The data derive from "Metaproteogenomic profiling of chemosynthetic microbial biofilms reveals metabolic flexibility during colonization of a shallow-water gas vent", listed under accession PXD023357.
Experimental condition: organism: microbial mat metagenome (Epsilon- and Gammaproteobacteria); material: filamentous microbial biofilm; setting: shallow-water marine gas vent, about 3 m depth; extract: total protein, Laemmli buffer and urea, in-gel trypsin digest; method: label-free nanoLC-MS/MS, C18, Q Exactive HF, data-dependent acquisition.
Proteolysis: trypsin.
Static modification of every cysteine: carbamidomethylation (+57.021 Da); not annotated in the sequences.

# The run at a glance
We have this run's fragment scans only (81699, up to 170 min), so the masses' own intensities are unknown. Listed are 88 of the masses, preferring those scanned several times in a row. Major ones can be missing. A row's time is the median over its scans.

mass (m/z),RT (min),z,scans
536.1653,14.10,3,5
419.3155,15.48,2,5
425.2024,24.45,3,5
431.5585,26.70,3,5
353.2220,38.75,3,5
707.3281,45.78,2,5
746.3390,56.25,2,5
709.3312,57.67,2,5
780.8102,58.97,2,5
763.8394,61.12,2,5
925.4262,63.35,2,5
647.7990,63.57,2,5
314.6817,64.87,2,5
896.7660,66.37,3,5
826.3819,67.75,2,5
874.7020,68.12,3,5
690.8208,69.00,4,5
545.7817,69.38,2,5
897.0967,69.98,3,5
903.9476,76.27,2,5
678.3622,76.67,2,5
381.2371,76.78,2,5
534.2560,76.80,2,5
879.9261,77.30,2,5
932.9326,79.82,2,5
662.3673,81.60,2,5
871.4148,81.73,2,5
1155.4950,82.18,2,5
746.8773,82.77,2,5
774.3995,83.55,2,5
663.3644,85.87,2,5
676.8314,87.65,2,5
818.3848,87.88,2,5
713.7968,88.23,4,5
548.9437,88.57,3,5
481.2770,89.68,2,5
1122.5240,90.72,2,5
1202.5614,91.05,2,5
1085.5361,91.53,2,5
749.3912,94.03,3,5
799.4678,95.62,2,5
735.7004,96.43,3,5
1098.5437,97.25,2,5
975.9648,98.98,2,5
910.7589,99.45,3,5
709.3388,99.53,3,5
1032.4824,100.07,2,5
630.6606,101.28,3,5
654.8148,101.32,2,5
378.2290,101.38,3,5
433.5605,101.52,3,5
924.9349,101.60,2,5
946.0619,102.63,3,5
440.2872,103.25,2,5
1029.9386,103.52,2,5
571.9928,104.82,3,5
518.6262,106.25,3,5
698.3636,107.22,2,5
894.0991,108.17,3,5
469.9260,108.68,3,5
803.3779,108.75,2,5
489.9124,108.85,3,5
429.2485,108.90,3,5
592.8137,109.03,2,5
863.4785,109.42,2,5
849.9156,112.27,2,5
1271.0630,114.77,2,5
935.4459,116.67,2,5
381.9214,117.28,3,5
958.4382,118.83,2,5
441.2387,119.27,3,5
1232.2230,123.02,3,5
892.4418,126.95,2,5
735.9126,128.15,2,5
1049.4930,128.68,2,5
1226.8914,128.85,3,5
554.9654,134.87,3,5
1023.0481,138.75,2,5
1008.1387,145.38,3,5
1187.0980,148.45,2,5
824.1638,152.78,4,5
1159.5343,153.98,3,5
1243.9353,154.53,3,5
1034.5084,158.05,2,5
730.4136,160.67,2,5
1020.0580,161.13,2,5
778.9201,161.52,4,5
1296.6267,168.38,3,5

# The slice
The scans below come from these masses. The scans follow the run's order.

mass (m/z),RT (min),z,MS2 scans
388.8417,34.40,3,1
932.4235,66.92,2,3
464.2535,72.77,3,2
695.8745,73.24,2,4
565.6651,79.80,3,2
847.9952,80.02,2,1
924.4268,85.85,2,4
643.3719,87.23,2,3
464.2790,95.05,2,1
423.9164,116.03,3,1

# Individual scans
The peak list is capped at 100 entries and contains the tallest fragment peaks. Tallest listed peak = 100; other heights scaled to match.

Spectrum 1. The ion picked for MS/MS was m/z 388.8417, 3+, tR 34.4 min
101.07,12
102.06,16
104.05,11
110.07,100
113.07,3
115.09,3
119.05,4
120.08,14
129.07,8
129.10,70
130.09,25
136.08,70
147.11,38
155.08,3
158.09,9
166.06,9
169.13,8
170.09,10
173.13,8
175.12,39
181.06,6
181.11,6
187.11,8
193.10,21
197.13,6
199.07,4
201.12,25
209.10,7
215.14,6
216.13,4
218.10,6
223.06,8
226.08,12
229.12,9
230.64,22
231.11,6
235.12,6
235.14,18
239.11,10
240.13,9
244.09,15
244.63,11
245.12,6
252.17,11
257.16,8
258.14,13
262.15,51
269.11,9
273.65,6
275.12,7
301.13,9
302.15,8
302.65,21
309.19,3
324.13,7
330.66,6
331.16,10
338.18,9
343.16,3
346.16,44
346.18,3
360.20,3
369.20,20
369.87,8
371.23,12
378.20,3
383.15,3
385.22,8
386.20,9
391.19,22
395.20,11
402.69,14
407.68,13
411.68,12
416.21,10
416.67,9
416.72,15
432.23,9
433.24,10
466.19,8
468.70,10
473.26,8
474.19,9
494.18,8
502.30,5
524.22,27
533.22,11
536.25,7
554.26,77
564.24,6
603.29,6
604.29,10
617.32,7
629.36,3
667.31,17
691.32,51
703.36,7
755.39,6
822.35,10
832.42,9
Candidates:
1) VENMHYESR (0.99)
Peak labels: 110.07 [imm(H)] | 554.26 [y4] | 136.08 [imm(Y)] | 262.15 [y2] | 691.32 [y5] | 346.16 [y5^2] | 175.12 [y1] | 524.22 [y8-18^2] | 201.12 [a2] | 391.19 [y3] | 102.06 [imm(E)] | 244.09 [EN internal] | 226.08 [EN-18 internal] | 411.68 [y6^2] | 533.22 [y8^2] | 104.05 [imm(M)] | 468.70 [y7^2] | 822.35 [y6] | 301.13 [HY internal] | 158.09 [y1-17] | 229.12 [b2] | 269.11 [MH internal] | 536.25 [y4-18] | 245.12 [y2-17] | 343.16 [b3] | 383.15 [NMH internal]

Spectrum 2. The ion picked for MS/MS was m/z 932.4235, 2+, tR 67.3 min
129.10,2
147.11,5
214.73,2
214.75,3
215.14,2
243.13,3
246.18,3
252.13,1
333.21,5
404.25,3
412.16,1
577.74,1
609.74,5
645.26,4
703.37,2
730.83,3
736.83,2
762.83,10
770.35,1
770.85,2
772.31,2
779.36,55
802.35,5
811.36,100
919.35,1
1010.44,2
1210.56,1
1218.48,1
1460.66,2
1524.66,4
Candidates:
1) IEPPGCSLCM(ox)GNQASVK (0.99)
Peak labels: 811.36 [y15^2] | 779.36 [y15-64^2] | 762.83 [y14^2] | 802.35 [y15-18^2] | 333.21 [y3] | 147.11 [y1] | 1524.66 [y14] | 730.83 [y14-64^2] | 243.13 [b2] | 246.18 [y2] | 404.25 [y4] | 1010.44 [y9] | 703.37 [y7] | 215.14 [a2] | 129.10 [y1-18] | 1460.66 [y14-64] | 1210.56 [y11] | 412.16 [PPGC internal] | 252.13 [PPG internal]

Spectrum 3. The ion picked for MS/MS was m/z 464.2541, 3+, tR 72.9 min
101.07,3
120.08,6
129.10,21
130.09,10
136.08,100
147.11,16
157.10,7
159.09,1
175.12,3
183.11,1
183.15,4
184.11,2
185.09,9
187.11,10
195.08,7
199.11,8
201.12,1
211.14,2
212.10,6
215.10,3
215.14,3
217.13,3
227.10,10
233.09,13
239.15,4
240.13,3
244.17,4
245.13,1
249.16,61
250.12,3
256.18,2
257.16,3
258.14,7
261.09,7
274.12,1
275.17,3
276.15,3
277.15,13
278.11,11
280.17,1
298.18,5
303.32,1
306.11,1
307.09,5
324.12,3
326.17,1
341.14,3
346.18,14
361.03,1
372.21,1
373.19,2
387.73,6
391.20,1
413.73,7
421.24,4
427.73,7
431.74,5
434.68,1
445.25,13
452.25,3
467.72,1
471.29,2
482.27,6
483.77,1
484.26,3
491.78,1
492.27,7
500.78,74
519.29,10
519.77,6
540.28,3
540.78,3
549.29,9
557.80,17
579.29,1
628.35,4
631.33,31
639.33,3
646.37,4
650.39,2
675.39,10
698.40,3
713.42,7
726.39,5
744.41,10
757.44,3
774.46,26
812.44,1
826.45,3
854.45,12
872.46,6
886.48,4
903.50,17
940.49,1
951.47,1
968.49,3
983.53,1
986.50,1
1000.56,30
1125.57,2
Candidates:
1) LYNPEVRPFQK (0.99)
Peak labels: 136.08 [imm(Y)] | 500.78 [y8^2] | 249.16 [a2] | 1000.56 [y8] | 774.46 [y6] | 129.10 [y1-18] | 903.50 [y7] | 557.80 [y9^2] | 147.11 [y1] | 277.15 [b2] | 854.45 [b7-18] | 278.11 [YN internal] | 227.10 [PE internal] | 519.29 [y4] | 130.09 [y1-17] | 675.39 [y5] | 549.29 [y9-17^2] | 199.11 [PE-28 internal] | 492.27 [y8-17^2] | 427.73 [b7-18^2] | 258.14 [y2-17] | 872.46 [b7] | 482.27 [PEVR internal] | 387.73 [y6^2] | 120.08 [imm(F)] | 212.10 [NP internal] | 726.39 [PEVRPF internal] | 886.48 [y7-17] | 452.25 [y7^2] | 257.16 [y2-18] | 250.12 [YN-28 internal] | 757.44 [y6-17] | 341.14 [NPE internal] | 639.33 [y10^2] | 101.07 [imm(Q)] | 217.13 [PF-28 internal] | 275.17 [y2] | 256.18 [VR internal] | 373.19 [b3-18] | 184.11 [NP-28 internal] | 326.17 [PEV internal] | 491.78 [y8-18^2] | 983.53 [y8-17] | 245.13 [PF internal] | 391.20 [b3]

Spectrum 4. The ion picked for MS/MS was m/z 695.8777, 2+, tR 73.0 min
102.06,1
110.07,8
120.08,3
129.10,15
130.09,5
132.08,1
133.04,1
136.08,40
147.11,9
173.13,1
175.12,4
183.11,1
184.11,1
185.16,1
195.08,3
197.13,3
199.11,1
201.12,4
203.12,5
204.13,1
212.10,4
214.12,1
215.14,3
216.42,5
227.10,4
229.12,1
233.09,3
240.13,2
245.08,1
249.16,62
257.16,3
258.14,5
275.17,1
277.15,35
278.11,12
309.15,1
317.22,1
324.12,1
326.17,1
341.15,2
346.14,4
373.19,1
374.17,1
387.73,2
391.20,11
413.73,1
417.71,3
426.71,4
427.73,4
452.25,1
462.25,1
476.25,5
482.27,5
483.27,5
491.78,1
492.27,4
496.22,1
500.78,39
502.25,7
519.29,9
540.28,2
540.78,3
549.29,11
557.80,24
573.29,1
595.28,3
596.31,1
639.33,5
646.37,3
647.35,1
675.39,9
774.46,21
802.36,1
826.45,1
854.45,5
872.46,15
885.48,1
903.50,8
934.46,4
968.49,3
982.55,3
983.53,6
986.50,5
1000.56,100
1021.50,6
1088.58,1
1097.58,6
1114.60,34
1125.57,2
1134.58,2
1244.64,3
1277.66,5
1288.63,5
Same neutral mass as scan 3, in a different charge state and at about the same time. Shared peaks include scan 3's y6, y6^2, y7, y7^2, y8, y8^2, y9^2 and y10^2.
Candidates:
1) LYNPEVRPFQK (0.99)
Peak labels: 1000.56 [y8] | 249.16 [a2] | 136.08 [imm(Y)] | 500.78 [y8^2] | 277.15 [b2] | 1114.60 [y9] | 557.80 [y9^2] | 774.46 [y6] | 872.46 [b7] | 129.10 [y1-18] | 278.11 [YN internal] | 549.29 [y9-17^2] | 391.20 [b3] | 147.11 [y1] | 675.39 [y5] | 519.29 [y4] | 903.50 [y7] | 1097.58 [y9-17] | 983.53 [y8-17] | 854.45 [b7-18] | 639.33 [y10^2] | 482.27 [PEVR internal] | 130.09 [y1-17] | 258.14 [y2-17] | 1277.66 [y10] | 227.10 [PE internal] | 427.73 [b7-18^2] | 492.27 [y8-17^2] | 201.12 [EV-28 internal] | 212.10 [NP internal] | 982.55 [y8-18] | 257.16 [y2-18] | 120.08 [imm(F)] | 1244.64 [b10] | 387.73 [y6^2] | 341.15 [NPE internal] | 102.06 [imm(E)] | 491.78 [y8-18^2] | 199.11 [PE-28 internal] | 229.12 [EV internal] | 373.19 [b3-18] | 374.17 [b3-17] | 885.48 [y7-18] | 452.25 [y7^2] | 275.17 [y2] | 326.17 [PEV internal] | 184.11 [NP-28 internal]

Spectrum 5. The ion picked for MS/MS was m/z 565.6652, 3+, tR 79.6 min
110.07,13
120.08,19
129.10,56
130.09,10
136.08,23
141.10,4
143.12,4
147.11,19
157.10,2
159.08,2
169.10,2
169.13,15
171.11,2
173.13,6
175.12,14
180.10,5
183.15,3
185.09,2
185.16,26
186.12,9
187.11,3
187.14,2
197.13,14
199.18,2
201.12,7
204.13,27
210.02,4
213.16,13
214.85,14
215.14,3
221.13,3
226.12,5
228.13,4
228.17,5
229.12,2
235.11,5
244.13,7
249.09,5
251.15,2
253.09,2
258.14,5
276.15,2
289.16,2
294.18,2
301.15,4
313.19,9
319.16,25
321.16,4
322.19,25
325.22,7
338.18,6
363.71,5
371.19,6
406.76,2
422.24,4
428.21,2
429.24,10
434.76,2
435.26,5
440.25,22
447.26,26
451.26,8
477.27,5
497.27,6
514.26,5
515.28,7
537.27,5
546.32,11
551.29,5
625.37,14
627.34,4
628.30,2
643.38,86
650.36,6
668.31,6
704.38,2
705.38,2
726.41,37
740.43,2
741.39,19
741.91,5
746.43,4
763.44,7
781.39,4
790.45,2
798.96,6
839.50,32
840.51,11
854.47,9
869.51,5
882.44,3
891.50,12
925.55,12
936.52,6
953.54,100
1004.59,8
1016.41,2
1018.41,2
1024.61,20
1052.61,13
Candidates:
1) VLIREDLNVPVKDGK (0.99)
Peak labels: 953.54 [b8] | 643.38 [y6] | 129.10 [y1-18] | 726.41 [b6] | 839.50 [b7] | 204.13 [y2] | 447.26 [y4] | 185.16 [a2] | 322.19 [y6^2] | 319.16 [y3] | 440.25 [PVKD internal] | 1024.61 [a9] | 147.11 [y1] | 169.13 [VP-28 internal] | 197.13 [VP internal] | 625.37 [y6-18] | 1052.61 [b9] | 213.16 [b2] | 925.55 [a8] | 546.32 [y5] | 130.09 [y1-17] | 429.24 [y4-18] | 313.19 [y6-18^2] | 186.12 [y2-18] | 325.22 [PVK internal] | 244.13 [KD internal] | 201.12 [DL-28 internal] | 497.27 [PVKDG internal] | 936.52 [b8-17] | 228.17 [VK internal] | 741.91 [y13^2] | 514.26 [IRED internal] | 363.71 [b6^2] | 477.27 [b8^2] | 228.13 [LN internal] | 746.43 [b13^2] | 301.15 [y3-18] | 187.11 [y2-17] | 229.12 [DL internal]

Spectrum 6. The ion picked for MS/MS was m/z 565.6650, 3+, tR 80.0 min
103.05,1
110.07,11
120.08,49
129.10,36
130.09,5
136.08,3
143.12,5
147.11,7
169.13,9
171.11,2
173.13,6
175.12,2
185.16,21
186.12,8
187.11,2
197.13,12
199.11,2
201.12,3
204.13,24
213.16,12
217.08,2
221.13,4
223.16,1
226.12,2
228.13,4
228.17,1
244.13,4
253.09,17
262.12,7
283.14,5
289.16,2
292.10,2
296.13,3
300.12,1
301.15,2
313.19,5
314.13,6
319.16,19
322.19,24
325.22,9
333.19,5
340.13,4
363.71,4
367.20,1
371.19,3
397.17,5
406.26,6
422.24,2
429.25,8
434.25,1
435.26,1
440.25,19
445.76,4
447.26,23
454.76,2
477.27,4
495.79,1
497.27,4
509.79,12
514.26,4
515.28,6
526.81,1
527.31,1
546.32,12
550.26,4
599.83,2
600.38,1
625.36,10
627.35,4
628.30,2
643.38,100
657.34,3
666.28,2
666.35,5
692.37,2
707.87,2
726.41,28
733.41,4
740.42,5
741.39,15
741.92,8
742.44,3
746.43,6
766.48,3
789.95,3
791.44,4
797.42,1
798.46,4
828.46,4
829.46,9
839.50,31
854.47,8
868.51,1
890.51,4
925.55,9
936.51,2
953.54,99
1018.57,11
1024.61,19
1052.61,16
Same precursor as scan 5 and at about the same time. The peaks in common include scan 5's y1, y2, y3, y4, y5, y6, y6^2 and y13^2.
Candidates:
1) VLIREDLNVPVKDGK (0.99)
Peak labels: 643.38 [y6] | 953.54 [b8] | 129.10 [y1-18] | 839.50 [b7] | 726.41 [b6] | 204.13 [y2] | 322.19 [y6^2] | 447.26 [y4] | 185.16 [a2] | 1024.61 [a9] | 440.25 [PVKD internal] | 319.16 [y3] | 1052.61 [b9] | 546.32 [y5] | 197.13 [VP internal] | 213.16 [b2] | 625.36 [y6-18] | 169.13 [VP-28 internal] | 325.22 [PVK internal] | 925.55 [a8] | 429.25 [y4-18] | 741.92 [y13^2] | 186.12 [y2-18] | 147.11 [y1] | 746.43 [b13^2] | 313.19 [y6-18^2] | 130.09 [y1-17] | 798.46 [y14^2] | 477.27 [b8^2] | 497.27 [PVKDG internal] | 228.13 [LN internal] | 363.71 [b6^2] | 514.26 [IRED internal] | 244.13 [KD internal] | 733.41 [y13-17^2] | 742.44 [y7] | 789.95 [y14-17^2] | 936.51 [b8-17] | 301.15 [y3-18] | 187.11 [y2-17] | 228.17 [VK internal] | 527.31 [b9^2 isotope] | 526.81 [b9^2]

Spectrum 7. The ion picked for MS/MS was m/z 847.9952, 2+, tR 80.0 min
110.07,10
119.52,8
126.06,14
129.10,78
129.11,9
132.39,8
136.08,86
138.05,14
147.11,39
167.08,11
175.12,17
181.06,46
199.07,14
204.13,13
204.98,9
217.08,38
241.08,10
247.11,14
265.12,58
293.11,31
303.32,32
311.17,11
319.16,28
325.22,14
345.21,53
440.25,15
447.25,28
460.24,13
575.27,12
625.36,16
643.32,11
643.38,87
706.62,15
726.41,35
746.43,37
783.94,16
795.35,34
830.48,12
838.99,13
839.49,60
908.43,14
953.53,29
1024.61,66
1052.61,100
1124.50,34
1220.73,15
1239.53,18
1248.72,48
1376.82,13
Same neutral mass as scan 5, in a different charge state and at about the same time. The peaks in common include scan 5's b8, b9, b13^2, y1, y2, y3, y4 and y6.
Candidates:
1) VLIREDLNVPVKDGK (0.99)
Peak labels: 1052.61 [b9] | 643.38 [y6] | 129.10 [y1-18] | 1024.61 [a9] | 839.49 [b7] | 1248.72 [b11] | 147.11 [y1] | 746.43 [b13^2] | 726.41 [b6] | 953.53 [b8] | 447.25 [y4] | 319.16 [y3] | 625.36 [y6-18] | 1220.73 [a11] | 440.25 [PVKD internal] | 325.22 [PVK internal] | 838.99 [prec-18^2] | 204.13 [y2] | 1376.82 [b12] | 311.17 [NVP internal]

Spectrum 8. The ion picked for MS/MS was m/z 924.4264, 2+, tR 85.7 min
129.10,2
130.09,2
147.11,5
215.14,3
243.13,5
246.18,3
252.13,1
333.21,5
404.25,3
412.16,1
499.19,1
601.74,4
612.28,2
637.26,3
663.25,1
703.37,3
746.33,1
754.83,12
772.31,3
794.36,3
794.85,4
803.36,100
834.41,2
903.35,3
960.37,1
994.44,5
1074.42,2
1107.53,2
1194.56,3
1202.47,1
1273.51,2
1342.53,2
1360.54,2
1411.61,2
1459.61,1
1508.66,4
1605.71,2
Relative to scan 2, this peptide measures about 15.99 Da lighter. Shared peaks include that scan's b2, y1, y2, y3, y4 and y7. Moved by the same mass, divided by the ion's charge: scan 2's y9 to 994.44, y11 to 1194.56, y14 to 1508.66, y14^2 to 754.83, y15^2 to 803.36.
Candidates:
1) IEPPGCSLCMGNQASVK (0.99)
Peak labels: 803.36 [y15^2] | 754.83 [y14^2] | 147.11 [y1] | 333.21 [y3] | 994.44 [y9] | 243.13 [b2] | 794.85 [y15-17^2] | 1508.66 [y14] | 794.36 [y15-18^2] | 215.14 [a2] | 703.37 [y7] | 246.18 [y2] | 1194.56 [y11] | 404.25 [y4] | 834.41 [y8] | 1411.61 [y13] | 1605.71 [y15] | 130.09 [y1-17] | 612.28 [PPGCSL internal] | 129.10 [y1-18] | 1107.53 [y10] | 412.16 [PPGC internal] | 499.19 [PPGCS internal] | 252.13 [PPG internal] | 746.33 [y14-17^2]

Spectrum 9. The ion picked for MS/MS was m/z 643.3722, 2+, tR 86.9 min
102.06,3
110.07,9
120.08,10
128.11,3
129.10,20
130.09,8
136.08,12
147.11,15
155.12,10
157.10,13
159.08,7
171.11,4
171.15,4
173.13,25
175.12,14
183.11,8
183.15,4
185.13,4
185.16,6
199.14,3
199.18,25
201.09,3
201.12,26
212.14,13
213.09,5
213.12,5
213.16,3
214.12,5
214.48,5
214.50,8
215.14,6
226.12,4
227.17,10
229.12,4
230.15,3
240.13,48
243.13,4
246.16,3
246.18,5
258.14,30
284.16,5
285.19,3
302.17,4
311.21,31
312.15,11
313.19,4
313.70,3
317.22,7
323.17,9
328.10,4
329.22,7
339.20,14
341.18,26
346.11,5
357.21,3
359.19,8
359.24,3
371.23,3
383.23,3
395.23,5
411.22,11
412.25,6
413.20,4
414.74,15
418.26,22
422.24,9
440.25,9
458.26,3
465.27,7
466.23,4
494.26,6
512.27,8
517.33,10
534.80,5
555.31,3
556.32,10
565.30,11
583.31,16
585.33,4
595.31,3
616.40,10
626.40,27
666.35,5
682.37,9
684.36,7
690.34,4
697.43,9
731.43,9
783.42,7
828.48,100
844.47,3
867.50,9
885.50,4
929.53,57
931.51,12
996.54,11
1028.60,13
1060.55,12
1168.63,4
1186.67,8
Candidates:
1) VGTVTPDVVTAVK (0.99)
Peak labels: 828.48 [y8] | 929.53 [y9] | 240.13 [b3-18] | 258.14 [b3] | 201.12 [TV internal] | 173.13 [TV-28 internal] | 418.26 [y4] | 129.10 [a2] | 583.31 [PDVVTA internal] | 147.11 [y1] | 414.74 [y8^2] | 339.20 [b4-18] | 1028.60 [y10] | 157.10 [b2] | 312.15 [PDV internal] | 411.22 [PDVV internal] | 556.32 [y11-18^2] | 616.40 [y6] | 517.33 [y5] | 731.43 [y7] | 440.25 [b5-18] | 183.11 [TV-18 internal] | 130.09 [y1-17] | 1186.67 [y12] | 512.27 [PDVVT internal] | 359.19 [GTVT internal] | 159.08 [GT internal] | 465.27 [y9^2] | 329.22 [a4] | 317.22 [y3] | 213.09 [PD internal] | 284.16 [TVT-18 internal] | 246.18 [y2] | 585.33 [y12-17^2] | 413.20 [VTPD internal] | 171.11 [AV internal] | 171.15 [VV-28 internal] | 302.17 [TVT internal] | 371.23 [VVTA internal] | 199.14 [VV internal] | 357.21 [b4] | 555.31 [b6] | 230.15 [a3] | 458.26 [b5]

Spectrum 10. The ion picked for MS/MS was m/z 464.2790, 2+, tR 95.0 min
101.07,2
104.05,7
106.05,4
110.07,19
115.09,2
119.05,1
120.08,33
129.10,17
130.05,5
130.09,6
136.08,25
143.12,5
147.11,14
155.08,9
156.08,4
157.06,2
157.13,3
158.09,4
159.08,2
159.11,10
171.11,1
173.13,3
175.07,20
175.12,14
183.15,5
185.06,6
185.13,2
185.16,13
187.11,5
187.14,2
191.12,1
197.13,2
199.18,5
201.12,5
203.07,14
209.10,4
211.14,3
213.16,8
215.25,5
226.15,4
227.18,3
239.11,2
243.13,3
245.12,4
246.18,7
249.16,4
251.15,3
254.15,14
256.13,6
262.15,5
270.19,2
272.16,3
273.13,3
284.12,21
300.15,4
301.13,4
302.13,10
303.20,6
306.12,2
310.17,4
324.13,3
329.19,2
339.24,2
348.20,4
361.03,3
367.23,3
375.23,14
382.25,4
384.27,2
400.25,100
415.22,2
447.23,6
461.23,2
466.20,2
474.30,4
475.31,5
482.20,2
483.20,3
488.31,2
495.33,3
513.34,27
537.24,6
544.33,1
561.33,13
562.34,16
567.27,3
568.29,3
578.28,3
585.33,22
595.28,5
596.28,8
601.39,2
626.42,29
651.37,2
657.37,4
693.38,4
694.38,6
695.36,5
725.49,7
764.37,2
Candidates:
1) DSVLIPGVK (0.99)
Peak labels: 400.25 [y4] | 626.42 [y6] | 513.34 [y5] | 284.12 [b3-18] | 175.07 [a2] | 129.10 [y1-18] | 147.11 [y1] | 203.07 [b2] | 254.15 [PGV internal] | 302.13 [b3] | 725.49 [y7] | 246.18 [y2] | 303.20 [y3] | 130.09 [y1-17] | 185.06 [b2-18] | 382.25 [y4-18] | 367.23 [IPGV internal] | 415.22 [b4]

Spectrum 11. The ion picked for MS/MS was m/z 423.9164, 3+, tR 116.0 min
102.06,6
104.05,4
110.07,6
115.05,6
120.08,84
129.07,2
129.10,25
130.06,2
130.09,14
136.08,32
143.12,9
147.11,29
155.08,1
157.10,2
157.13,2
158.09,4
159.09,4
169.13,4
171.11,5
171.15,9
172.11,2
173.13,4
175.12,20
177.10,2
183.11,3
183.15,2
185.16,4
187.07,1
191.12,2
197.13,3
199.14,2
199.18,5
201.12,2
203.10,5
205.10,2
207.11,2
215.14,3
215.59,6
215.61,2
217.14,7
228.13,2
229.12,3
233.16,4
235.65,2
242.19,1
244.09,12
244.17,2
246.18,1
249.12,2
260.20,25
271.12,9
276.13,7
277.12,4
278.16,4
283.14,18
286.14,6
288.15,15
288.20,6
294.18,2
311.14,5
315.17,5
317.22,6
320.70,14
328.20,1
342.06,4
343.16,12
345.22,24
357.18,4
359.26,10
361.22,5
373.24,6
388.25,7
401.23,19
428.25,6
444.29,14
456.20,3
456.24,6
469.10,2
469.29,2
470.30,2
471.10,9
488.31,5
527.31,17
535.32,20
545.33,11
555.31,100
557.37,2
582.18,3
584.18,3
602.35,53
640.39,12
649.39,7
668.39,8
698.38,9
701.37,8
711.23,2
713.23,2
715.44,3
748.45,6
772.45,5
Candidates:
1) MRIPGLGGEVLK (0.99)
Peak labels: 555.31 [b5] | 602.35 [y6] | 147.11 [y1] | 129.10 [y1-18] | 260.20 [y2] | 401.23 [b3] | 527.31 [y5-18] | 288.15 [b2] | 130.09 [y1-17] | 244.09 [GGE internal] | 640.39 [a6] | 343.16 [GGEV internal] | 545.33 [y5] | 359.26 [y3] | 271.12 [b2-17] | 668.39 [b6] | 102.06 [imm(E)] | 286.14 [GEV internal] | 373.24 [a3] | 456.24 [b9^2] | 772.45 [y8] | 488.31 [y4] | 278.16 [b5^2] | 104.05 [imm(M)] | 357.18 [LGGE internal] | 715.44 [y7] | 201.12 [b3^2] | 228.13 [GLG internal] | 470.30 [y4-18] | 242.19 [y2-18]

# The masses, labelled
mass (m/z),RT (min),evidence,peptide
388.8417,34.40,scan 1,VENMHYESR
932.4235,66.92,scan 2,IEPPGCSLCM(ox)GNQASVK
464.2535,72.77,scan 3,LYNPEVRPFQK
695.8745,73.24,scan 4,LYNPEVRPFQK
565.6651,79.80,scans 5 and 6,VLIREDLNVPVKDGK
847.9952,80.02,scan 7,VLIREDLNVPVKDGK
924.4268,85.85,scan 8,IEPPGCSLCMGNQASVK
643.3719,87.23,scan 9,VGTVTPDVVTAVK
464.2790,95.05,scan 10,DSVLIPGVK
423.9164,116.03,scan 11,MRIPGLGGEVLK